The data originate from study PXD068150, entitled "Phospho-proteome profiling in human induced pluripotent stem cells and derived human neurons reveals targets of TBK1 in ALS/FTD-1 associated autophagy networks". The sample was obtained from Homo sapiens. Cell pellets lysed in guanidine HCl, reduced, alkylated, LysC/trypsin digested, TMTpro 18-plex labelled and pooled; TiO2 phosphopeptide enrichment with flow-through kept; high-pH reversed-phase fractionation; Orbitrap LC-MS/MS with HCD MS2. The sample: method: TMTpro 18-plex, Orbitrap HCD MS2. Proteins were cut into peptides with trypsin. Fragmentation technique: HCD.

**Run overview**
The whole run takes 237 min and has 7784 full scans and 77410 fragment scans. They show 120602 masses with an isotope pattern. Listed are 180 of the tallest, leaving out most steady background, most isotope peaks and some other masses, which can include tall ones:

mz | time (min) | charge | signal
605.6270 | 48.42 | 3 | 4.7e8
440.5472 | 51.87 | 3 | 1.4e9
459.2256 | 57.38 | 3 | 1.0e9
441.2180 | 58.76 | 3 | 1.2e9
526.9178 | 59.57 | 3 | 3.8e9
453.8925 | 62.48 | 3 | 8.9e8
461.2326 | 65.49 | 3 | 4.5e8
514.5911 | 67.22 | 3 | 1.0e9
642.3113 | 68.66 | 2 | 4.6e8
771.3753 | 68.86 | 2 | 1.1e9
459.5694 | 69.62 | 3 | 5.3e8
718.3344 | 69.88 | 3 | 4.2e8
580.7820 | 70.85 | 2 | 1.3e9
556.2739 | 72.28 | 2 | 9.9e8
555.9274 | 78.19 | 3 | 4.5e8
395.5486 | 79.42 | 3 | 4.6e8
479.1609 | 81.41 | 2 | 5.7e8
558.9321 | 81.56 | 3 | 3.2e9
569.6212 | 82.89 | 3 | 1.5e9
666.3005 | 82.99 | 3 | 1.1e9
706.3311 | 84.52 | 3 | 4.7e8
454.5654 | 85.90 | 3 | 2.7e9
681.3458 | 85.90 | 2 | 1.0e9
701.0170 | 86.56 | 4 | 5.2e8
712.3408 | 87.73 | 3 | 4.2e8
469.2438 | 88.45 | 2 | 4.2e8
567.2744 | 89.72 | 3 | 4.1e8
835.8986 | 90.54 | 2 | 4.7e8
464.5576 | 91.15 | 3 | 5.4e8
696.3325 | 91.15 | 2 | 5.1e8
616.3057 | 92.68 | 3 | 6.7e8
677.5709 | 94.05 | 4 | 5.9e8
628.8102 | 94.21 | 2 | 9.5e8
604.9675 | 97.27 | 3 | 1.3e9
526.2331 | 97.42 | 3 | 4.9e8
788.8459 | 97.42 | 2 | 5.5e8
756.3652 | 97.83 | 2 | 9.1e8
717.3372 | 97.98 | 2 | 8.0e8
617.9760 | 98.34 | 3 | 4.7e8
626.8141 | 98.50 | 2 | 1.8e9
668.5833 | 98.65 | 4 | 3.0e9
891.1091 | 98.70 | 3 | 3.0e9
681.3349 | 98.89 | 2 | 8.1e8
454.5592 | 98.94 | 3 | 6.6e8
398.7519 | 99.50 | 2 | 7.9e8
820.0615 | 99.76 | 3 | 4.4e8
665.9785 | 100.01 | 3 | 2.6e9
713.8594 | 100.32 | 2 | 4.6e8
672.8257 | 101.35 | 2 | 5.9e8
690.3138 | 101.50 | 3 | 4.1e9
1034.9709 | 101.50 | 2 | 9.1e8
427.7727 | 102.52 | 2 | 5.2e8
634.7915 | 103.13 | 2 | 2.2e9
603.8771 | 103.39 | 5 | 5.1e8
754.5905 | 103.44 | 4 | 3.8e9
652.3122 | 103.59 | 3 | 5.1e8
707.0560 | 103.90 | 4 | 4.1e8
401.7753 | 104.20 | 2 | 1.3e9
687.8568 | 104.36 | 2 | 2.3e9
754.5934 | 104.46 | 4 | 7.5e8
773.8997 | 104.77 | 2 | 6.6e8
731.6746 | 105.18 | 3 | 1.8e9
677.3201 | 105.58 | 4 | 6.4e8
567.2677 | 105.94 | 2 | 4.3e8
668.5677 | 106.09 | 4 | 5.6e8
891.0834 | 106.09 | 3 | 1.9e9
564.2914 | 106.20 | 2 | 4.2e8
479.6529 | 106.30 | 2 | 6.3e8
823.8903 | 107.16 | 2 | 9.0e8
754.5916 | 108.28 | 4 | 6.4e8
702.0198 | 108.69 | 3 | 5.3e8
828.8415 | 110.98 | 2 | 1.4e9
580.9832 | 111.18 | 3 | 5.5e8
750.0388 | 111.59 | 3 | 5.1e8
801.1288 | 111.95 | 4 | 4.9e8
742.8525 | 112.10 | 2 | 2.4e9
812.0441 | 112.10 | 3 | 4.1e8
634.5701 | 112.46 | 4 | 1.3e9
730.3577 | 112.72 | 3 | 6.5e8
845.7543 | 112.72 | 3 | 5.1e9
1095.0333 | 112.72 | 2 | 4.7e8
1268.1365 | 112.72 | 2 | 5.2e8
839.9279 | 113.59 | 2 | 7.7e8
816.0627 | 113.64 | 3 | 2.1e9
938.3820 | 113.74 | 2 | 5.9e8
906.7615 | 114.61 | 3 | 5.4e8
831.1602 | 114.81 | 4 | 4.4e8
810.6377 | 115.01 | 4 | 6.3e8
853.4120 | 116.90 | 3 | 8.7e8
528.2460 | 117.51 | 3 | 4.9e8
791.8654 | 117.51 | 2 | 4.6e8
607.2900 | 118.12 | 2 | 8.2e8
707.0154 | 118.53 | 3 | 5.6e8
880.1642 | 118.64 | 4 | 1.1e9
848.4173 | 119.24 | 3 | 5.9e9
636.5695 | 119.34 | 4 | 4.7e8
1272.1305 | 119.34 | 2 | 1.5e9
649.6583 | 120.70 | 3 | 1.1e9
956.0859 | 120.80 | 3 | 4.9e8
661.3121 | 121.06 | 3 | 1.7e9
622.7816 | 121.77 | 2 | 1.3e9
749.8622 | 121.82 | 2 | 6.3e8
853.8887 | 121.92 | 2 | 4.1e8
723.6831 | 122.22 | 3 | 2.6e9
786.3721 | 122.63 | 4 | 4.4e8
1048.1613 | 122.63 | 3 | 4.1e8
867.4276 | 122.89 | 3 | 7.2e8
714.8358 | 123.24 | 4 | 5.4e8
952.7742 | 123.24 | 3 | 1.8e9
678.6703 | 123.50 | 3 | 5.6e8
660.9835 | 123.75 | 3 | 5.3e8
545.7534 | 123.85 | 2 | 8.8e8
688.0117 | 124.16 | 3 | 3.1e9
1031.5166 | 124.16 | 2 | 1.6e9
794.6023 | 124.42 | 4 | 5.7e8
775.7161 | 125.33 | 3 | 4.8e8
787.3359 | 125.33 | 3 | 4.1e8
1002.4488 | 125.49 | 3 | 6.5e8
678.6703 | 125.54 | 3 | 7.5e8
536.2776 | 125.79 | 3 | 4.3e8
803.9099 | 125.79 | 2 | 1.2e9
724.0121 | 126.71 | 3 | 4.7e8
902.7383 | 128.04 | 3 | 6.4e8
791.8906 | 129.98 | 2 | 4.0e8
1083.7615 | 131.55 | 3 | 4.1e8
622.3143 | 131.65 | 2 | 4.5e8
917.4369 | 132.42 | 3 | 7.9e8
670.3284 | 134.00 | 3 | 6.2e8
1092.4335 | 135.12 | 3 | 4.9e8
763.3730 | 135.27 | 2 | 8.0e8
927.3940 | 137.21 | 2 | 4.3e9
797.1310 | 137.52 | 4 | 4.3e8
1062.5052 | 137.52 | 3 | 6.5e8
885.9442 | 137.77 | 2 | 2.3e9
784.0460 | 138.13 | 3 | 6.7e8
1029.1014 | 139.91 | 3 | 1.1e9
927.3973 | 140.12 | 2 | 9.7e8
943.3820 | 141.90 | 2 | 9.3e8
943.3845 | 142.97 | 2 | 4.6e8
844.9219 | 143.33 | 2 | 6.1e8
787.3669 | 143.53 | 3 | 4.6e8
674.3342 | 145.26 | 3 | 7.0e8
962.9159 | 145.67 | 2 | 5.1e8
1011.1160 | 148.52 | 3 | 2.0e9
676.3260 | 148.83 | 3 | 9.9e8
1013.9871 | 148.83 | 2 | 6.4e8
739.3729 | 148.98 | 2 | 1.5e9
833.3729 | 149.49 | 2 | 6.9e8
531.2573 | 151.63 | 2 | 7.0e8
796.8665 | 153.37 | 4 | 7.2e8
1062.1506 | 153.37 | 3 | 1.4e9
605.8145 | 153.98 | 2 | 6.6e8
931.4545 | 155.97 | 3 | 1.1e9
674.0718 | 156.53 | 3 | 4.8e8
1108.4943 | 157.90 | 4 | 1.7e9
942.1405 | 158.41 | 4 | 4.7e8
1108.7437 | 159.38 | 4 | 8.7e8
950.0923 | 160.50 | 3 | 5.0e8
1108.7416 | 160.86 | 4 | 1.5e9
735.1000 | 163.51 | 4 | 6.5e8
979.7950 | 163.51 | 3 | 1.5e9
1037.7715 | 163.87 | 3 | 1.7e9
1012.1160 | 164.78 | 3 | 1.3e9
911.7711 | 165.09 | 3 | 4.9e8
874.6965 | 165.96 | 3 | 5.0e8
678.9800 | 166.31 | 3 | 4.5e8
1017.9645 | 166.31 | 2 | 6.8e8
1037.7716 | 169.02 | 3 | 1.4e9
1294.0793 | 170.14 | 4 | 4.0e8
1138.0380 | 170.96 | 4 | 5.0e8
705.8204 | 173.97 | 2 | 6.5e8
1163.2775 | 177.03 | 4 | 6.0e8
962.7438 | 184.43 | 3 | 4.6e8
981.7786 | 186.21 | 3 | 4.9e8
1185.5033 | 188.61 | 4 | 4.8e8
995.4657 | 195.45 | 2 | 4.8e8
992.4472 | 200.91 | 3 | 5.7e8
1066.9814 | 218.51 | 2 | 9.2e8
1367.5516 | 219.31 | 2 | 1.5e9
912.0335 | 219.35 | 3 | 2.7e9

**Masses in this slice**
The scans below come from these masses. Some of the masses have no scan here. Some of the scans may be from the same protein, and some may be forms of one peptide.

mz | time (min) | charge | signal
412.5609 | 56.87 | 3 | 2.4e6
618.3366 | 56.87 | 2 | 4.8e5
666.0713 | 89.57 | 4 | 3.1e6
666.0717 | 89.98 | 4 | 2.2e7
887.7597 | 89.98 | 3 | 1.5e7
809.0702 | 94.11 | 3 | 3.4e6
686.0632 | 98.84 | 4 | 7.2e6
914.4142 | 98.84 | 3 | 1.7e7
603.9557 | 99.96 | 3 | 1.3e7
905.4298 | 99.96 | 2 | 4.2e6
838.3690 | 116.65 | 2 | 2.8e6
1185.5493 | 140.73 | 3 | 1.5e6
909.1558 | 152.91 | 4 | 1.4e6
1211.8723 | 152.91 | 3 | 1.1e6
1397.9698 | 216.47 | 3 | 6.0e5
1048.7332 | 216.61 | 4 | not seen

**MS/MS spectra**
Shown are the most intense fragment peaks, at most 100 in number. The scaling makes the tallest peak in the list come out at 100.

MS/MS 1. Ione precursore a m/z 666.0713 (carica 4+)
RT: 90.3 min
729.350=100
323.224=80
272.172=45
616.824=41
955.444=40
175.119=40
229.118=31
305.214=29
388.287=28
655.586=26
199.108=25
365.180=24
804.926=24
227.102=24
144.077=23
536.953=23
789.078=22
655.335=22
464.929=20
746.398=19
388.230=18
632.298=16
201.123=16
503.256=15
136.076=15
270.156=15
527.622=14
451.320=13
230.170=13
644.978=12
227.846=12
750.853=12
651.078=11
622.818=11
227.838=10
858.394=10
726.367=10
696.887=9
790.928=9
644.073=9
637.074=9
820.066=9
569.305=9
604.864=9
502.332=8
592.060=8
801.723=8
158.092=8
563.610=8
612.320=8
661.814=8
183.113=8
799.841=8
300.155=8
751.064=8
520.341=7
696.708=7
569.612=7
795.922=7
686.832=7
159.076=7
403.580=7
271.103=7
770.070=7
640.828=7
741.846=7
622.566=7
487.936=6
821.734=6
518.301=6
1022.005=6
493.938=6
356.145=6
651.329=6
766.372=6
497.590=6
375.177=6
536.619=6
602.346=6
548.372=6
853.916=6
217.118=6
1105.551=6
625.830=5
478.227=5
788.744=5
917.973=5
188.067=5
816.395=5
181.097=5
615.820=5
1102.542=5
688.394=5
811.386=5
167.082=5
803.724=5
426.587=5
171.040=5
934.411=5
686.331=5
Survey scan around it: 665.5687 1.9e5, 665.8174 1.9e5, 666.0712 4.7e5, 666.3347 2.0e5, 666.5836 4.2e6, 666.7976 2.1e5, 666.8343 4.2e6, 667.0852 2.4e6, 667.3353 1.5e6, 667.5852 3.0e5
Assigned peaks: 729.35 -> y6, 955.44 -> y8, 175.12 -> y1, 305.21 -> intact tag, 365.18 -> y6++, 804.93 -> b9-H3PO4++, 388.23 -> y3, 632.30 -> y5, 503.26 -> y4, 644.98 -> b11+++, 858.39 -> y7, 696.89 -> b7-H3PO4++, 604.86 -> b5++, 158.09 -> y1-NH3, 661.81 -> parent-NH3++++, 569.61 -> b9+++, 403.58 -> b5+++, 356.15 -> EPE internal, 497.59 -> b7+++, 853.92 -> b9++, 478.23 -> y8++, 917.97 -> b11-H3PO4++
Call: (tmtpro)-RK(tmtpro)AEDS(ph)DSEPEPEDNVR, strong / (tmtpro)-RK(tmtpro)AEDSDS(ph)EPEPEDNVR, very weak
These differ only in where the modification sits.

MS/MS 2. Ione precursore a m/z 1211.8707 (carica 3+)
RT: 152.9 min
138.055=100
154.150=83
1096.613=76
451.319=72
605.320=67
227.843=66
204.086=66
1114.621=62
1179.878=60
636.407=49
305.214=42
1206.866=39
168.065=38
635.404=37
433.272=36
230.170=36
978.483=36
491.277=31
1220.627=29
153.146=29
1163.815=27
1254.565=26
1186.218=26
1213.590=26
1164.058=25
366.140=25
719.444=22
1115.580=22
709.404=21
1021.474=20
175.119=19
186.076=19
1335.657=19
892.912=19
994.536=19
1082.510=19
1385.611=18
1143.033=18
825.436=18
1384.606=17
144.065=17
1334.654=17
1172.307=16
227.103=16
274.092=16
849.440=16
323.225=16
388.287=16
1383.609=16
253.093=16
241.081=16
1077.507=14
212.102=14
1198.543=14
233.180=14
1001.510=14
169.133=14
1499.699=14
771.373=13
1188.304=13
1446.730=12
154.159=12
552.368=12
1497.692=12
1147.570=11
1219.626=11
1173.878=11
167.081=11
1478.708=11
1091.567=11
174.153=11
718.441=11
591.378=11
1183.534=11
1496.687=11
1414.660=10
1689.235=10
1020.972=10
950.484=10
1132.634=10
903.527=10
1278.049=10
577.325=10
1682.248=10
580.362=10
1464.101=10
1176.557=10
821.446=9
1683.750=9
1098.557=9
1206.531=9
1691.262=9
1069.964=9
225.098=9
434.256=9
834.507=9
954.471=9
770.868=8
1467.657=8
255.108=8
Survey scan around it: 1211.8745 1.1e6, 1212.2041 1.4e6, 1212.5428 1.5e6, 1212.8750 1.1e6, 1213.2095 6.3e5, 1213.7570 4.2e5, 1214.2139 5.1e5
Assigned peaks: 451.32 -> y1, 605.32 -> b3, 305.21 -> intact tag, 978.48 -> b6, 491.28 -> b2, 1254.57 -> y8, 709.40 -> y3, 1335.66 -> b9 13C, 1082.51 -> y6, 1385.61 -> y9 13C2, 1384.61 -> y9 13C, 1334.65 -> b9, 849.44 -> b5, 1383.61 -> y9, 771.37 -> b11-H3PO4++ 13C, 1497.69 -> y10 13C, 1219.63 -> b8, 1091.57 -> b7, 1496.69 -> y10, 950.48 -> a6, 577.33 -> a3, 580.36 -> y2, 821.45 -> a5, 770.87 -> b11-H3PO4++
Call: (tmtpro)-GENPFEIQDHS(ph)QDQQIEGDEEDEEK(tmtpro), very strong

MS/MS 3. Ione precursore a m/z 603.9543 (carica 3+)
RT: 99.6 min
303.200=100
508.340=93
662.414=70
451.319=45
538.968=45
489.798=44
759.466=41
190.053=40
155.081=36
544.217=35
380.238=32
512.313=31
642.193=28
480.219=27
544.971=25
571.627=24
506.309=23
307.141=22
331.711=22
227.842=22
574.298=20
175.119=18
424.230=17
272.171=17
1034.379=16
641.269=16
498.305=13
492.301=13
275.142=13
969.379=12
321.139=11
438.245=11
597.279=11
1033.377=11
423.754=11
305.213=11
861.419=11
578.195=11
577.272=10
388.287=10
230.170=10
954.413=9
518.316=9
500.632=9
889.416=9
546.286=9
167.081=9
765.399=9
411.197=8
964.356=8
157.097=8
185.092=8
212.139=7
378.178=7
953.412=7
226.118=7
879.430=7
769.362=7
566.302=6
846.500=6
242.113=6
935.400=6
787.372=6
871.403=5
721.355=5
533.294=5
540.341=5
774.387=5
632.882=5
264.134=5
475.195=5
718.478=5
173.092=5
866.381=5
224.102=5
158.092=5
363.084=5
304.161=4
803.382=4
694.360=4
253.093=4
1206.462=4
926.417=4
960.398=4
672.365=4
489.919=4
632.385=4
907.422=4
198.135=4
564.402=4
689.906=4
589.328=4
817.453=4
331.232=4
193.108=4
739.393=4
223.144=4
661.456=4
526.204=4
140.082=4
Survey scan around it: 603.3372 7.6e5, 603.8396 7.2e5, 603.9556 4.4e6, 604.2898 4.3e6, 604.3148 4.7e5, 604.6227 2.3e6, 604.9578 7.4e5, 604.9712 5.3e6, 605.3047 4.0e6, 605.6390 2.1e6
Assigned peaks: 303.20 -> y3++, 508.34 -> y2, 662.41 -> y4, 451.32 -> y1, 759.47 -> y5, 190.05 -> b1, 155.08 -> PG internal, 544.22 -> b4-H3PO4, 380.24 -> y5++, 642.19 -> b4, 331.71 -> y4++, 641.27 -> b5-H3PO4, 321.14 -> b5-H3PO4++, 1033.38 -> b8-H2O, 423.75 -> y6++, 305.21 -> intact tag, 578.20 -> b4-CH4SO, 167.08 -> SP-H2O internal, 411.20 -> b3-CH4SO, 964.36 -> b7, 157.10 -> SP-CO internal, 185.09 -> SP internal, 953.41 -> b8-H3PO4, 226.12 -> PQ internal, 846.50 -> y6, 242.11 -> SPG internal, 475.20 -> b3, 866.38 -> b7-H3PO4, 224.10 -> SPG-H2O internal
Call: (ac)-M(ox)ERS(ph)PPQSPGPGK(tmtpro), very strong

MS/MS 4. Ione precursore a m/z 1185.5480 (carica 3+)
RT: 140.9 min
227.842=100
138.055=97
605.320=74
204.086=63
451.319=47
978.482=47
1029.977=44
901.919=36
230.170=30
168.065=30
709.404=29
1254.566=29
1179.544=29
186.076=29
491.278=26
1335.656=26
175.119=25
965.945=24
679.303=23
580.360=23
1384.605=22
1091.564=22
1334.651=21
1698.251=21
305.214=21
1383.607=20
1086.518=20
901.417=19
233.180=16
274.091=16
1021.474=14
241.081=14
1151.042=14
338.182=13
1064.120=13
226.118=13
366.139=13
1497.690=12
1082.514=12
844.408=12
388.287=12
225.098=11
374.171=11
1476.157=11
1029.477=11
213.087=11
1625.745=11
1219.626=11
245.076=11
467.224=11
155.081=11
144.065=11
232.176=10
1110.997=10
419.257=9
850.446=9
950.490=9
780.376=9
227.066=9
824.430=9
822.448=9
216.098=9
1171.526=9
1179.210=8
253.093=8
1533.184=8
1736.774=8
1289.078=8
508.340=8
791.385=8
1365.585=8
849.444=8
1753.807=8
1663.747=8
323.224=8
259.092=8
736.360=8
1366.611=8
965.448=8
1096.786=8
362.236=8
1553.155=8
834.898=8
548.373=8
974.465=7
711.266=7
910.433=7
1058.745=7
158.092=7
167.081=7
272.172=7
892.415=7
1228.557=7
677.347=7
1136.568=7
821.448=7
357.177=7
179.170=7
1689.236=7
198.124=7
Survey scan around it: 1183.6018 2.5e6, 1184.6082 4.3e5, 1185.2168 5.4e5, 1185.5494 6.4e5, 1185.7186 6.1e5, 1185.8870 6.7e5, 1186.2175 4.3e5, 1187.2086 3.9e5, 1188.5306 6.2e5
Against scan 2, the neutral mass is about 78.97 Da lighter. The peaks in common include scan 2's b8, b9, y1, y2, y3, y6, y8 and y9.
Assigned peaks: 605.32 -> b3, 451.32 -> y1, 978.48 -> b6, 1029.98 -> b15++, 901.92 -> b13++ 13C, 709.40 -> y3, 1254.57 -> y8, 1179.54 -> b18++, 491.28 -> b2, 1335.66 -> b9 13C, 580.36 -> y2, 1384.61 -> y9 13C, 1091.56 -> b7, 1334.65 -> b9, 305.21 -> intact tag, 1383.61 -> y9, 1086.52 -> b16++, 901.42 -> b13++, 1151.04 -> b17++, 1082.51 -> y6, 374.17 -> PFE internal, 1625.75 -> y11, 1219.63 -> b8, 1111.00 -> y16++, 950.49 -> a6, 824.43 -> y4, 1736.77 -> y12-NH3, 1289.08 -> y19++, 1365.59 -> y9-H2O, 849.44 -> b5, 1753.81 -> y12, 736.36 -> b10++, 965.45 -> b14++, 362.24 -> b1, 834.90 -> b12-H2O++, 892.42 -> b13-H2O++, 1228.56 -> b19-NH3++, 821.45 -> a5, 357.18 -> IQD internal
Call: (tmtpro)-GENPFEIQDHSQDQQ(deam)IEGDEEDEEK(tmtpro), moderate / (tmtpro)-GENPFEIQDHSQDQ(deam)QIEGDEEDEEK(tmtpro), very weak / (tmtpro)-GENPFEIQDHSQ(deam)DQQIEGDEEDEEK(tmtpro), very weak
These differ only in where the modification sits.

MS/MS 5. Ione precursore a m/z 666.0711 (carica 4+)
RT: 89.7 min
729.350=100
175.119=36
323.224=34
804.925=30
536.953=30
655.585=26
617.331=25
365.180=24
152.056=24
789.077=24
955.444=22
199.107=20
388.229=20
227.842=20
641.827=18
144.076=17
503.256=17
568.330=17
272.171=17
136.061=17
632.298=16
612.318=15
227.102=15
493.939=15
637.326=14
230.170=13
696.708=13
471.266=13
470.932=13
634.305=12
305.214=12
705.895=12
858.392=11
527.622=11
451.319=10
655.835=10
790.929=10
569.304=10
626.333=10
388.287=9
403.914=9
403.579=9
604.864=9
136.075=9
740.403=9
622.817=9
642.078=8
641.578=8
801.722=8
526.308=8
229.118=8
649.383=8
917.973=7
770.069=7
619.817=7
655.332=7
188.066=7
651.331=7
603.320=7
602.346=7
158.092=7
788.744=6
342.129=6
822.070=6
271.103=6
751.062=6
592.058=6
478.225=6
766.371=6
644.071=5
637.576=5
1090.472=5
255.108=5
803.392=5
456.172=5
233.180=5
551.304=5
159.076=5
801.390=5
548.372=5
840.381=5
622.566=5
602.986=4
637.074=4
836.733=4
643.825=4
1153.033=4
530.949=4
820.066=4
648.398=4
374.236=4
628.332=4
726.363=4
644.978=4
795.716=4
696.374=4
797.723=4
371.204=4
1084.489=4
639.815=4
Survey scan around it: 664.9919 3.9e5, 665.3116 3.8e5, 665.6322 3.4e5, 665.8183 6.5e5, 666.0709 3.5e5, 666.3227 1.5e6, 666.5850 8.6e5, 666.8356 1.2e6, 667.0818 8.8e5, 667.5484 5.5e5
The same precursor as scan 1. A modification may sit on another residue here, which would move the fragments between the two sites. The peaks in common include that scan's y3, y4, y5, y6, y6++, y7, y8 and y8++.
Assigned peaks: 729.35 -> y6, 175.12 -> y1, 804.93 -> b9-H3PO4++, 365.18 -> y6++, 955.44 -> y8, 388.23 -> y3, 641.83 -> parent-H3PO4++++ 13C, 503.26 -> y4, 632.30 -> y5, 471.27 -> b7+++ 13C, 470.93 -> b7+++, 305.21 -> intact tag, 705.90 -> b7++, 858.39 -> y7, 403.91 -> b5+++ 13C, 403.58 -> b5+++, 604.86 -> b5++, 740.40 -> b8-H3PO4++, 642.08 -> parent-H3PO4++++ 13C2, 641.58 -> parent-H3PO4++++, 917.97 -> b11-H3PO4++, 158.09 -> y1-NH3, 342.13 -> PED internal, 478.23 -> y8++, 456.17 -> PEDN internal, 840.38 -> y7-H2O, 644.98 -> b11+++, 371.20 -> y3-NH3, 1084.49 -> y9
Call: (tmtpro)-RK(tmtpro)AEDSDS(ph)EPEPEDNVR, strong / (tmtpro)-RK(tmtpro)AEDS(ph)DSEPEPEDNVR, very weak
These differ only in where the modification sits.

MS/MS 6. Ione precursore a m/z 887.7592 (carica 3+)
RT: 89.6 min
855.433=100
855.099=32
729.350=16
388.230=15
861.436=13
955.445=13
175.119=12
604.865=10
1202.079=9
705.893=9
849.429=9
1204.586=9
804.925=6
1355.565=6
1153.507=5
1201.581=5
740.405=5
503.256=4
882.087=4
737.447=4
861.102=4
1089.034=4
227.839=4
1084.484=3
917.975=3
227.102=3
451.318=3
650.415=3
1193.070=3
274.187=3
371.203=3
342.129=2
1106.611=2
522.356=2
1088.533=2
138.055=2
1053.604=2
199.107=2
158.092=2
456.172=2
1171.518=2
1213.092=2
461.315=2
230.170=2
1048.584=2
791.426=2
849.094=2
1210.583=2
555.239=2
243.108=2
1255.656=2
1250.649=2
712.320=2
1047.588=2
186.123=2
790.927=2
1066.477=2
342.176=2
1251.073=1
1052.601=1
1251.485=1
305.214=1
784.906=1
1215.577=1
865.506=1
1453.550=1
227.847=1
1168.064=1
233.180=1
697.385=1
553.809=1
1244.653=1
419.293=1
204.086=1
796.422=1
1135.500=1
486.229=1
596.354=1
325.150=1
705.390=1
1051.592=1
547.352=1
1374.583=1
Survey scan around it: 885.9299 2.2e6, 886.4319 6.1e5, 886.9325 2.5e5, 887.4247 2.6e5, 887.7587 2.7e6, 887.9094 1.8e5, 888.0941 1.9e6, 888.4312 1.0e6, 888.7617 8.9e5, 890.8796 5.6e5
Same neutral mass as scan 1, at another charge. A modification may sit on another residue here, which would move the fragments between the two sites. Recurring here: that scan's b5++, y1, y3, y4, y6 and y8.
Assigned peaks: 855.10 -> parent-H3PO4+++, 729.35 -> y6, 388.23 -> y3, 955.45 -> y8, 175.12 -> y1, 604.87 -> b5++, 705.89 -> b7++, 804.93 -> b9-H3PO4++, 1355.57 -> y12-H3PO4, 1153.51 -> y10-H3PO4, 740.41 -> b8-H3PO4++, 503.26 -> y4, 882.09 -> parent-NH3+++, 1089.03 -> b14-H3PO4++ 13C, 1084.48 -> y9, 917.98 -> b11-H3PO4++, 227.10 -> EP internal, 274.19 -> y2, 371.20 -> y3-NH3, 342.13 -> PED internal, 1088.53 -> b14-H3PO4++, 199.11 -> EP-CO internal, 158.09 -> y1-NH3, 456.17 -> PEDN internal, 461.32 -> b1, 555.24 -> PEDNV internal, 712.32 -> y6-NH3, 1066.48 -> y9-H2O, 1251.49 -> y10, 305.21 -> intact tag, 1453.55 -> y12, 697.39 -> b7-NH3++, 486.23 -> y4-NH3, 596.35 -> b5-NH3++, 547.35 -> b4++
Call: (tmtpro)-RK(tmtpro)AEDSDS(ph)EPEPEDNVR, very strong

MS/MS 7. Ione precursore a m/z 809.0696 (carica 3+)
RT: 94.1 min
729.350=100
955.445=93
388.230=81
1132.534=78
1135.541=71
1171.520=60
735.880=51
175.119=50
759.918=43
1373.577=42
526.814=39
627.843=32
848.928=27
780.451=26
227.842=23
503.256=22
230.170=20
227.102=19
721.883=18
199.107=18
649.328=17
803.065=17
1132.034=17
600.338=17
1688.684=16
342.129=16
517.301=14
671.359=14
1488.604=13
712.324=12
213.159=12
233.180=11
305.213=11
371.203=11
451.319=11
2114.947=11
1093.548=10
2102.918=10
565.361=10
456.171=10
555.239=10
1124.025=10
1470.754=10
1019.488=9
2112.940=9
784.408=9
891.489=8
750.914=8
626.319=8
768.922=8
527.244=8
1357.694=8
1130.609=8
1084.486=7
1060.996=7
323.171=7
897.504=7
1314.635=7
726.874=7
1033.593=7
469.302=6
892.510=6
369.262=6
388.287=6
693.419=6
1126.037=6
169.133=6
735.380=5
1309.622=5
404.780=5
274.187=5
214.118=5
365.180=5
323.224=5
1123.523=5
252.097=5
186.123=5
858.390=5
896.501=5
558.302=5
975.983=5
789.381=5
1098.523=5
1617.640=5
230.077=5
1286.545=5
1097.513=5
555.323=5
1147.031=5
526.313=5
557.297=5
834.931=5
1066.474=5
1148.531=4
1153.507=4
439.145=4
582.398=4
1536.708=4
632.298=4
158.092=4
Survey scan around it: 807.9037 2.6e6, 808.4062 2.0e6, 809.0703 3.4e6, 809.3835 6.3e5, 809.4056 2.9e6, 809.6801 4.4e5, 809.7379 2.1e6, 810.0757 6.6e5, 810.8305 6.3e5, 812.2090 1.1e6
Relative to scan 5, the neutral mass is about 236.07 Da lighter. The peaks in common include that scan's y3, y4, y5, y6, y6++, y7, y8 and y9.
Assigned peaks: 729.35 -> y6, 955.45 -> y8, 388.23 -> y3, 1171.52 -> y10, 735.88 -> b8++, 175.12 -> y1, 1373.58 -> y12, 526.81 -> b4++, 627.84 -> b6++, 848.93 -> b10++, 503.26 -> y4, 227.10 -> EP internal, 199.11 -> EP-CO internal, 803.07 -> parent-H2O+++, 1688.68 -> y15, 342.13 -> PED internal, 671.36 -> b7++, 1488.60 -> y13, 712.32 -> y6-NH3, 305.21 -> intact tag, 371.20 -> y3-NH3, 456.17 -> PEDN internal, 555.24 -> PEDNV internal, 1470.75 -> b8, 1019.49 -> b13++, 784.41 -> b9++, 1084.49 -> y9, 726.87 -> b8-H2O++, 469.30 -> b3++, 369.26 -> b1++, 1126.04 -> b15++, 404.78 -> b2++, 274.19 -> y2, 214.12 -> NV internal, 365.18 -> y6++, 186.12 -> NV-CO internal, 858.39 -> y7, 1617.64 -> y14, 230.08 -> DN internal, 1286.55 -> y11, 1066.47 -> y9-H2O, 1153.51 -> y10-H2O, 632.30 -> y5, 158.09 -> y1-NH3
Call: (tmtpro)-K(tmtpro)AEDSDSEPEPEDNVR, very strong

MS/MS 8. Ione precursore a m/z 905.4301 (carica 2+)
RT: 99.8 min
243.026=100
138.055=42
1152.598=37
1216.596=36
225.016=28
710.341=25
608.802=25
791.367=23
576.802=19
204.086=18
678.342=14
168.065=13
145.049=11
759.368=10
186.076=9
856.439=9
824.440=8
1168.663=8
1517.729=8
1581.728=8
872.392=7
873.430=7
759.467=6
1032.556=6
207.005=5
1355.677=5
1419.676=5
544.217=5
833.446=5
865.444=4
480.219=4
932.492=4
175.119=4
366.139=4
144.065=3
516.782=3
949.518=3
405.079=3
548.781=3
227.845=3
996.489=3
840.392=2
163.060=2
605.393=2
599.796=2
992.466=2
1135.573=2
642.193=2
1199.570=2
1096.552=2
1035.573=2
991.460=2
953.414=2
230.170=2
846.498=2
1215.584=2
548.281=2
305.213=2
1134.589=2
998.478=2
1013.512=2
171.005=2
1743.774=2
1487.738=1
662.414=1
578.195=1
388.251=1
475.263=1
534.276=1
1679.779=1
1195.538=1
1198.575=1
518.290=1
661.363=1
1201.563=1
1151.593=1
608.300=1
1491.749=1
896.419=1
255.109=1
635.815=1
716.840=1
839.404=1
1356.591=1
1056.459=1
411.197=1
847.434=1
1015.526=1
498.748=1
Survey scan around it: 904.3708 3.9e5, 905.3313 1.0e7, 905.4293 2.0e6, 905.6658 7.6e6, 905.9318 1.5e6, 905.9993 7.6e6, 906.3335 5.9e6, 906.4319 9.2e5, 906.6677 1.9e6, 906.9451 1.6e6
The same neutral mass as scan 3, at another charge and at about the same time. The peaks in common include that scan's b4, y4, y5 and y6.
Assigned peaks: 856.44 -> parent-H3PO4++, 1168.66 -> y9, 873.43 -> parent-CH4SO++, 759.47 -> y5, 544.22 -> b4-H3PO4, 605.39 -> y3, 642.19 -> b4, 953.41 -> b8-H3PO4, 846.50 -> y6, 305.21 -> intact tag, 662.41 -> y4, 578.20 -> b4-CH4SO, 1491.75 -> y11, 896.42 -> parent-H2O++, 411.20 -> b3-CH4SO
Call: (ac)-M(ox)ERS(ph)PPQSPGPGK(tmtpro), strong

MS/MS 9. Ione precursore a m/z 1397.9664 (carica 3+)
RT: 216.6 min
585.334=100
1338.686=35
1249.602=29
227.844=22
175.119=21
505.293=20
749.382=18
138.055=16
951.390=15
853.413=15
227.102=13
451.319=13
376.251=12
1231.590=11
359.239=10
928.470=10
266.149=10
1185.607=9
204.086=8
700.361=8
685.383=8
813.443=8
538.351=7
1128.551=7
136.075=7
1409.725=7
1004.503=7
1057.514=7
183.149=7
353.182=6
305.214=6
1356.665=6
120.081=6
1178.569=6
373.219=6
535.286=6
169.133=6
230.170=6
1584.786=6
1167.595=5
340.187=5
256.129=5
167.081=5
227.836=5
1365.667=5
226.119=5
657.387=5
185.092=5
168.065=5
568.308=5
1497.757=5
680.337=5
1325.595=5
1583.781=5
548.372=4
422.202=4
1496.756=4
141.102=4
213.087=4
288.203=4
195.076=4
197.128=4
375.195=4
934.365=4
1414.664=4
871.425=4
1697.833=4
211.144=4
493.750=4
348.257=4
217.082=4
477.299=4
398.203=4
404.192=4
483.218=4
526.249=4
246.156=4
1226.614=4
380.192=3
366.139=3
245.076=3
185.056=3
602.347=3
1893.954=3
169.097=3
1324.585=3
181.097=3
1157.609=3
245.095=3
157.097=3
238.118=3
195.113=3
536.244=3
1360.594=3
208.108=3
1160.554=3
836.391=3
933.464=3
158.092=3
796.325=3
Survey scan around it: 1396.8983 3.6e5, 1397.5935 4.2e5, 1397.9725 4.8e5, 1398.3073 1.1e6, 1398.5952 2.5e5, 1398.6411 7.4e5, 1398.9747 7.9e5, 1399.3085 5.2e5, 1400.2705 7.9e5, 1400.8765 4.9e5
Assigned peaks: 585.33 -> y5, 1338.69 -> y12, 1249.60 -> b10, 175.12 -> y1, 505.29 -> b2, 749.38 -> b4, 227.10 -> EP internal, 376.25 -> b1, 1231.59 -> b10-H2O, 359.24 -> y3, 928.47 -> y8, 266.15 -> APP internal, 1185.61 -> b10-CH4SO, 700.36 -> y6, 685.38 -> b4-CH4SO, 813.44 -> y7, 1128.55 -> y10, 136.08 -> immonium Y, 1409.73 -> y13, 1004.50 -> b7, 1057.51 -> y9, 183.15 -> PL-CO internal, 353.18 -> SAPP internal, 305.21 -> intact tag, 1178.57 -> b9, 169.13 -> PV-CO internal, 1584.79 -> y15 13C, 340.19 -> PEL internal, 256.13 -> PSA internal, 167.08 -> PS-H2O internal, 185.09 -> PS internal, 568.31 -> y5-NH3, 1497.76 -> y14 13C, 1583.78 -> y15, 1496.76 -> y14, 141.10 -> AP-CO internal, 213.09 -> DP internal, 197.13 -> PV internal, 1697.83 -> y16, 211.14 -> PL internal, 348.26 -> a1, 217.08 -> ED-CO internal, 477.30 -> a2, 398.20 -> PVNS internal, 526.25 -> PLAED internal, 246.16 -> y2, 245.08 -> ED internal, 602.35 -> b3, 1893.95 -> y18, 169.10 -> AP internal, 245.10 -> PM(ox) internal, 157.10 -> PS-CO internal, 238.12 -> PSA-H2O internal, 195.11 -> PP internal, 1160.55 -> b9-H2O, 933.46 -> b6, 158.09 -> y1-NH3
Call: (tmtpro)-AEPM(ox)PSASSAPPAS(ph)SLYSS(ph)PVNSSAPLAEDIDPELAR, very weak / (tmtpro)-AEPM(ox)PSASSAPPASS(ph)LYSS(ph)PVNSSAPLAEDIDPELAR, very weak / (tmtpro)-AEPM(ox)PSASSAPPASSLYS(ph)S(ph)PVNSSAPLAEDIDPELAR, very weak / (tmtpro)-AEPM(ox)PSASSAPPAS(ph)S(ph)LYSSPVNSSAPLAEDIDPELAR, very weak
These differ only in where the modification sits.

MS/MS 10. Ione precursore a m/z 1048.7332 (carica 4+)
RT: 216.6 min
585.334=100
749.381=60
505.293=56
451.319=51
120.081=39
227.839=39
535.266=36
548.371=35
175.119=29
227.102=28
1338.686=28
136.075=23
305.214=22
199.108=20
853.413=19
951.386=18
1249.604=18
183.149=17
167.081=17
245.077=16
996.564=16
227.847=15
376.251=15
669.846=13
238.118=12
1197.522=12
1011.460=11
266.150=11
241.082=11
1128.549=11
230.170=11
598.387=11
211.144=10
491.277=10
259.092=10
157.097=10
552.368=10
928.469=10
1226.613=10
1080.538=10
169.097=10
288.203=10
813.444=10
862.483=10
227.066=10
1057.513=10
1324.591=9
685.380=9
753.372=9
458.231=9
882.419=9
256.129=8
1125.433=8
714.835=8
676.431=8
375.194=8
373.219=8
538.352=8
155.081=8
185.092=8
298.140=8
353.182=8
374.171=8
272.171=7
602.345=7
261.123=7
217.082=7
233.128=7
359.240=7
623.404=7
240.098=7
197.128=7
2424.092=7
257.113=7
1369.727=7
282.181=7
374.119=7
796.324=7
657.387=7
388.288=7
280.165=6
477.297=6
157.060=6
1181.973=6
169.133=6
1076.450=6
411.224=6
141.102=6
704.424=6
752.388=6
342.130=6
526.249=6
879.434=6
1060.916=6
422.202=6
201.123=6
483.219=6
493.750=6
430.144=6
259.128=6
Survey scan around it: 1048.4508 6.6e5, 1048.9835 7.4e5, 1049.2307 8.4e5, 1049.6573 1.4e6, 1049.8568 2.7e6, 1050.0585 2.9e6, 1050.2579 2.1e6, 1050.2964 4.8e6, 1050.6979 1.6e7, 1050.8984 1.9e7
Assigned peaks: 585.33 -> y5, 749.38 -> b4, 505.29 -> b2, 175.12 -> y1, 1338.69 -> y12, 136.08 -> immonium Y, 305.21 -> intact tag, 376.25 -> b1, 669.85 -> y12++, 238.12 -> SAP-H2O internal, 266.15 -> APP internal, 1128.55 -> y10, 928.47 -> y8, 813.44 -> y7, 1057.51 -> y9, 685.38 -> b4-CH4SO, 256.13 -> SAP internal, 353.18 -> SAPP internal, 602.35 -> b3, 359.24 -> y3, 282.18 -> APL internal, 477.30 -> a2, 411.22 -> PLAE internal, 342.13 -> DPE internal, 526.25 -> PLAED internal
Call: (tmtpro)-AEPM(ox)PS(ph)ASSAPPASSLYSS(ph)PVNSSAPLAEDIDPELAR, very weak / (tmtpro)-AEPM(ox)PS(ph)AS(ph)SAPPASSLYSSPVNSSAPLAEDIDPELAR, very weak / (tmtpro)-AEPM(ox)PS(ph)ASS(ph)APPASSLYSSPVNSSAPLAEDIDPELAR, very weak
These differ only in where the modification sits.

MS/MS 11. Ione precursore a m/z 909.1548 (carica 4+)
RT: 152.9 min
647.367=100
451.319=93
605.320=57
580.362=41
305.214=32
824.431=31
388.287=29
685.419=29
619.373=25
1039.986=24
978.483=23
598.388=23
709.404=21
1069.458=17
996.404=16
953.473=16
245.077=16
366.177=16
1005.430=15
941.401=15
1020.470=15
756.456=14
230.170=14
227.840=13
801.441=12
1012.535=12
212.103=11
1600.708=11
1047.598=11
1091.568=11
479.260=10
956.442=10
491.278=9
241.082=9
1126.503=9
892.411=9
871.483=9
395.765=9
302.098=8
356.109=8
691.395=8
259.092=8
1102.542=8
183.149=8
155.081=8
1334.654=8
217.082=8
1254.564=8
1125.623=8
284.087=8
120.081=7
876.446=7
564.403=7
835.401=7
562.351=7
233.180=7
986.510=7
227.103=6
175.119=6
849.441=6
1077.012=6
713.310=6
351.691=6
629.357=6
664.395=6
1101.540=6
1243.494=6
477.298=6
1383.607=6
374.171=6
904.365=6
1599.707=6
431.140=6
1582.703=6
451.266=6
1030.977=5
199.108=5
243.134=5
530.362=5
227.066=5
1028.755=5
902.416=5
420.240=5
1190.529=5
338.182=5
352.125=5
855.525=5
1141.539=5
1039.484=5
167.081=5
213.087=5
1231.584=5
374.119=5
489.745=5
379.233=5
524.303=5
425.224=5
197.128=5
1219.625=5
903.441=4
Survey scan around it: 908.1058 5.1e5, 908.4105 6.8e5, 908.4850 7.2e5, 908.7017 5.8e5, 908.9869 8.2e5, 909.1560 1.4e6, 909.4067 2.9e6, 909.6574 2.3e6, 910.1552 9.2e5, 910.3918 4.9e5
The same neutral mass as scan 2, in a different charge state and at about the same time. Recurring here: scan 2's b7, b8, b9, y1, y2, y3, y8 and y9.
Assigned peaks: 451.32 -> y1, 605.32 -> b3, 580.36 -> y2, 305.21 -> intact tag, 824.43 -> y4, 978.48 -> b6, 709.40 -> y3, 1069.46 -> b15++, 953.47 -> y5, 1005.43 -> b14++, 941.40 -> b13++, 1020.47 -> b15-H3PO4++, 1091.57 -> b7, 956.44 -> b14-H3PO4++, 491.28 -> b2, 892.41 -> b13-H3PO4++, 302.10 -> EGD internal, 356.11 -> DEE-H2O internal, 691.40 -> y3-H2O, 1334.65 -> b9, 1254.56 -> y8, 284.09 -> EGD-H2O internal, 120.08 -> immonium F, 562.35 -> y2-H2O, 849.44 -> b5, 1077.01 -> b16-H3PO4++, 1383.61 -> y9, 374.17 -> PFE internal, 431.14 -> EGDE internal, 1190.53 -> b17++, 1141.54 -> b17-H3PO4++, 374.12 -> DEE internal, 1219.63 -> b8
Call: (tmtpro)-GENPFEIQDHS(ph)QDQQIEGDEEDEEK(tmtpro), very strong

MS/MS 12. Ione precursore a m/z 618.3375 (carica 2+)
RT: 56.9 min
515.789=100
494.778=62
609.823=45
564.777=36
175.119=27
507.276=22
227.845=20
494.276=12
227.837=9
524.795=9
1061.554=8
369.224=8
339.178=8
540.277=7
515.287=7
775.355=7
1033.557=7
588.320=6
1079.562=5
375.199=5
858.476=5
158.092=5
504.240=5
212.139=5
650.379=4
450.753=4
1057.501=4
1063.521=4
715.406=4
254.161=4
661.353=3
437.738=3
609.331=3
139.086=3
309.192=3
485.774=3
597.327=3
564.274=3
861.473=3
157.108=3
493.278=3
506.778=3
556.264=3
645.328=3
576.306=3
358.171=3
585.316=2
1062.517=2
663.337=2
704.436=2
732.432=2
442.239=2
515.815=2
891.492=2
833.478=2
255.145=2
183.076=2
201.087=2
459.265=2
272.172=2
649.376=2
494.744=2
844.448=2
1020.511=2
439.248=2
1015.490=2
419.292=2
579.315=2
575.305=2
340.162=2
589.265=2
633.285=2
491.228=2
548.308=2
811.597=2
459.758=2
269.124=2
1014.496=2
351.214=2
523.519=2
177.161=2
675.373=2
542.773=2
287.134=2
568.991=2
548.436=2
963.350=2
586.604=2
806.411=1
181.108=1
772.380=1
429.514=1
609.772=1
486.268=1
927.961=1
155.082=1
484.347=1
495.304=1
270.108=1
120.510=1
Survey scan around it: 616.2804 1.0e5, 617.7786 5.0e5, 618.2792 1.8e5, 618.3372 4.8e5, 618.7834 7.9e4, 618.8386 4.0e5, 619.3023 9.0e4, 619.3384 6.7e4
Assigned peaks: 609.82 -> parent-NH3++, 175.12 -> y1, 1061.55 -> b7, 775.36 -> y7, 1033.56 -> a7, 375.20 -> y3, 158.09 -> y1-NH3, 504.24 -> y4, 715.41 -> b4-NH3, 609.33 -> parent-H2O++, 861.47 -> b5, 157.11 -> y1-H2O, 358.17 -> y3-NH3, 704.44 -> a4, 732.43 -> b4, 833.48 -> a5, 844.45 -> b5-NH3, 633.29 -> y5, 287.13 -> y2-NH3
Call: (tmtpro)-RAAEEAER, strong

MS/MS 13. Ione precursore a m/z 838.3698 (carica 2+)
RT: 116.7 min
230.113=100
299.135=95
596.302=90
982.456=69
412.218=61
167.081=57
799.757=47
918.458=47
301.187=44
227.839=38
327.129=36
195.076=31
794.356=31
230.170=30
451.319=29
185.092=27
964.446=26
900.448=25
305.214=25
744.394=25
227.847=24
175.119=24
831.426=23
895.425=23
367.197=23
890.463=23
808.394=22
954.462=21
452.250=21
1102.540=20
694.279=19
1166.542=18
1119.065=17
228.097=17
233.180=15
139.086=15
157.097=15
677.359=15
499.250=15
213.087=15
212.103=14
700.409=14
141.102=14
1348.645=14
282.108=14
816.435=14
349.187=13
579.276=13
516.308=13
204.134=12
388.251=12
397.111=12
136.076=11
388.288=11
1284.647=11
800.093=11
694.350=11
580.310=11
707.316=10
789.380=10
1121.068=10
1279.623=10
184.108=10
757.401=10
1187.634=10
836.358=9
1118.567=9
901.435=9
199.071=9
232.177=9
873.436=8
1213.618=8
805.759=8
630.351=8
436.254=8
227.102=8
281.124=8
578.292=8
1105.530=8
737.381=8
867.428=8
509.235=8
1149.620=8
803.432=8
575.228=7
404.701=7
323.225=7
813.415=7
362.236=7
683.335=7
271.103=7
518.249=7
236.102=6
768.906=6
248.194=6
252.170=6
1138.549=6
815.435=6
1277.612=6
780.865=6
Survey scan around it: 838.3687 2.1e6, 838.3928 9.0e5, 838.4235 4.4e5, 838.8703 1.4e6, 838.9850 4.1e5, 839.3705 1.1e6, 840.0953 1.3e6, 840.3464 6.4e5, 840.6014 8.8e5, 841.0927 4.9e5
Assigned peaks: 230.11 -> y2, 299.14 -> y3-H3PO4, 596.30 -> y6-H3PO4, 982.46 -> b6, 412.22 -> y4-H3PO4, 918.46 -> b6-CH4SO, 964.45 -> b6-H2O, 305.21 -> intact tag, 744.39 -> b4-CH4SO, 831.43 -> b5-CH4SO, 895.43 -> b5, 808.39 -> b4, 954.46 -> a6, 452.25 -> b1, 1102.54 -> b8-CH4SO, 694.28 -> y6, 1166.54 -> b8, 499.25 -> y5-H3PO4, 213.09 -> y2-NH3, 212.10 -> y2-H2O, 1348.65 -> b10-H3PO4, 516.31 -> b2-CH4SO, 397.11 -> y3, 694.35 -> b3, 580.31 -> b2, 789.38 -> parent-H3PO4++, 1279.62 -> b9, 630.35 -> b3-CH4SO, 867.43 -> a5, 683.34 -> y7-H3PO4, 1138.55 -> a8
Call: (tmtpro)-M(ox)QNNSSPSIS(ph)PN, very strong

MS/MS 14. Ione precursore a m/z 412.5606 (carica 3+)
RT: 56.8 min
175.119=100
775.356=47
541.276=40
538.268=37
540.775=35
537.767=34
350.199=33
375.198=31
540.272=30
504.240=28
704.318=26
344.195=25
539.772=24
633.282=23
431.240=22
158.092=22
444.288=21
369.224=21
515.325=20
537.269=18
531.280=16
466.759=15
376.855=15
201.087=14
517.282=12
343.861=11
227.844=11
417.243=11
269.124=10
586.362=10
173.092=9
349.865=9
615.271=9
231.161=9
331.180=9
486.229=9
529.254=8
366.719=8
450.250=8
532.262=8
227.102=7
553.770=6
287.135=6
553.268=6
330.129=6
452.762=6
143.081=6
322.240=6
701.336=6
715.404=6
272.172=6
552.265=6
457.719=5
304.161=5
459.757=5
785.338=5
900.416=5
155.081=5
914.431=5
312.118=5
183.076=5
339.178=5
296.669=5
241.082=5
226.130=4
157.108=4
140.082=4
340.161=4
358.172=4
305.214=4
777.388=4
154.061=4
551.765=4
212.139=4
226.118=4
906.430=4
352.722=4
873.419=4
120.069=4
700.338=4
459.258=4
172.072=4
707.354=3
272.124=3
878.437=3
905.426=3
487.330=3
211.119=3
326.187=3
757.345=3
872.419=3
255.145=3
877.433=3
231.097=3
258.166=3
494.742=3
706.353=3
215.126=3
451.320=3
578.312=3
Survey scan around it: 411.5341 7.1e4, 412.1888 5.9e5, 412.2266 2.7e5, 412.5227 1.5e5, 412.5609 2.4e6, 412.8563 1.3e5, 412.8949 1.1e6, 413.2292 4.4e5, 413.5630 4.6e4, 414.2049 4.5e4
Same neutral mass as scan 12, in a different charge state and at about the same time. Recurring here: that scan's y1, y3, y4, y5 and y7.
Assigned peaks: 175.12 -> y1, 775.36 -> y7, 375.20 -> y3, 504.24 -> y4, 704.32 -> y6, 633.28 -> y5, 431.24 -> b5++, 158.09 -> y1-NH3, 515.33 -> b2-NH3, 531.28 -> b7++, 466.76 -> b6++, 586.36 -> b3-NH3, 615.27 -> y5-H2O, 231.16 -> b1++, 486.23 -> y4-H2O, 366.72 -> b4++, 287.14 -> y2-NH3, 330.13 -> AEE internal, 715.40 -> b4-NH3, 304.16 -> y2, 312.12 -> AEE-H2O internal, 157.11 -> y1-H2O, 358.17 -> y3-NH3, 305.21 -> intact tag, 272.12 -> AAE internal, 757.35 -> y7-H2O, 258.17 -> b2-NH3++
Call: (tmtpro)-RAAEEAER, very strong

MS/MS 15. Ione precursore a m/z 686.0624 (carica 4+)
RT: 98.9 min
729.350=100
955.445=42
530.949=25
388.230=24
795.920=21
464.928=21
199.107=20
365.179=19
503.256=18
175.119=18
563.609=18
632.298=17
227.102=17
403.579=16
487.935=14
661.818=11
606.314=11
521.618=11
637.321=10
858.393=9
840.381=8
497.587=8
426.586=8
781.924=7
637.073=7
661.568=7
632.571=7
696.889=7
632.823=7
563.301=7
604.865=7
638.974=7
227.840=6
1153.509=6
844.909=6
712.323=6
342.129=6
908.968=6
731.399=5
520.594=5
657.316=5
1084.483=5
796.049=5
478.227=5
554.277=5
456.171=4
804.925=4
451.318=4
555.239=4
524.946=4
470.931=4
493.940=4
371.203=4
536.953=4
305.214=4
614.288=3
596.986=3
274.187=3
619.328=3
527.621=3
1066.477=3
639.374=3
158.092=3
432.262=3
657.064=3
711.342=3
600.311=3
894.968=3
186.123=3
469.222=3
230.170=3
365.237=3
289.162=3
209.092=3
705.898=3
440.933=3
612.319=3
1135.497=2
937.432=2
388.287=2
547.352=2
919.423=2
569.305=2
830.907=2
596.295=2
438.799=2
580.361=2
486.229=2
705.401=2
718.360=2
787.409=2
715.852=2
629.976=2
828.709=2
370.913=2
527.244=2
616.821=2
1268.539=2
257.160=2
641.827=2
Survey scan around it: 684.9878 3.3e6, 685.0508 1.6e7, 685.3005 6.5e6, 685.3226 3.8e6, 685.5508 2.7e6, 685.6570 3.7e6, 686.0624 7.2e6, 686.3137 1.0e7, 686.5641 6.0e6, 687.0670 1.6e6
Compared with scan 1, this peptide measures about 79.96 Da heavier. The peaks in common include scan 1's y3, y4, y5, y6, y6++, y7, y8 and y8++.
Assigned peaks: 729.35 -> y6, 955.45 -> y8, 388.23 -> y3, 199.11 -> EP-CO internal, 365.18 -> y6++, 503.26 -> y4, 175.12 -> y1, 632.30 -> y5, 227.10 -> EP internal, 403.58 -> b5+++, 661.82 -> parent-H3PO4++++ 13C, 858.39 -> y7, 840.38 -> y7-H2O, 497.59 -> b7+++, 661.57 -> parent-H3PO4++++, 696.89 -> b7-H3PO4++, 604.87 -> b5++, 1153.51 -> y10-H3PO4, 844.91 -> b9-H3PO4++, 712.32 -> y6-NH3, 342.13 -> PED internal, 1084.48 -> y9, 478.23 -> y8++, 456.17 -> PEDN internal, 555.24 -> PEDNV internal, 371.20 -> y3-NH3, 305.21 -> intact tag, 614.29 -> y5-H2O, 274.19 -> y2, 1066.48 -> y9-H2O, 639.37 -> b6-H3PO4++, 158.09 -> y1-NH3, 711.34 -> y6-H2O, 469.22 -> y8-H2O++, 365.24 -> b4+++, 209.09 -> EP-H2O internal, 937.43 -> y8-H2O, 547.35 -> b4++, 438.80 -> b2-NH3++, 486.23 -> y4-NH3, 1268.54 -> y11-H3PO4, 257.16 -> y2-NH3
Call: (tmtpro)-RK(tmtpro)AEDS(ph)DS(ph)EPEPEDNVR, very strong

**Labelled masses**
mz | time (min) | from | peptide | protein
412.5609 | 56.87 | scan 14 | (tmtpro)-RAAEEAER | HGS
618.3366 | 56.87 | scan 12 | (tmtpro)-RAAEEAER | HGS
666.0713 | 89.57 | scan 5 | (tmtpro)-RK(tmtpro)AEDSDS(ph)EPEPEDNVR (site uncertain) | XRN2
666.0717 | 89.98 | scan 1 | (tmtpro)-RK(tmtpro)AEDS(ph)DSEPEPEDNVR (site uncertain) | XRN2
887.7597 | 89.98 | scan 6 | (tmtpro)-RK(tmtpro)AEDSDS(ph)EPEPEDNVR | XRN2
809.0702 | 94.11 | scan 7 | (tmtpro)-K(tmtpro)AEDSDSEPEPEDNVR | XRN2
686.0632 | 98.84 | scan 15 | (tmtpro)-RK(tmtpro)AEDS(ph)DS(ph)EPEPEDNVR | XRN2
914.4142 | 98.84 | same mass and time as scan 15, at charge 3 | (tmtpro)-RK(tmtpro)AEDS(ph)DS(ph)EPEPEDNVR | XRN2
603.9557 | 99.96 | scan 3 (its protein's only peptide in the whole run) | (ac)-M(ox)ERS(ph)PPQSPGPGK(tmtpro) | TXNRD3 (rests on one peptide)
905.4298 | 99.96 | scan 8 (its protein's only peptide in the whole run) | (ac)-M(ox)ERS(ph)PPQSPGPGK(tmtpro) | TXNRD3 (rests on one peptide)
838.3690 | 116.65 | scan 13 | (tmtpro)-M(ox)QNNSSPSIS(ph)PN | XRN2
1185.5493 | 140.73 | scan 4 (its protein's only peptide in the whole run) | (tmtpro)-GENPFEIQDHSQDQQ(deam)IEGDEEDEEK(tmtpro) (site uncertain) | ZNF326 (rests on one peptide)
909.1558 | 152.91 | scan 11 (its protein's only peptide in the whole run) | (tmtpro)-GENPFEIQDHS(ph)QDQQIEGDEEDEEK(tmtpro) | ZNF326 (rests on one peptide)
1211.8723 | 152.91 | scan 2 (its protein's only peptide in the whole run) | (tmtpro)-GENPFEIQDHS(ph)QDQQIEGDEEDEEK(tmtpro) | ZNF326 (rests on one peptide)
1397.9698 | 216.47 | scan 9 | (tmtpro)-AEPM(ox)PSASSAPPAS(ph)SLYSS(ph)PVNSSAPLAEDIDPELAR (only a guess) | HGS, if the peptide is right
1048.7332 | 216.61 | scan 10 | (tmtpro)-AEPM(ox)PS(ph)ASSAPPASSLYSS(ph)PVNSSAPLAEDIDPELAR (only a guess) | HGS, if the peptide is right

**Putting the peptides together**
- Scans 1, 5, 6, 7, 13 and 15: 3 peptides of 5'-3' exoribonuclease 2 (XRN2, Q9H0D6). These scans cover residues 466-477 and 494-510 of its 950 residues.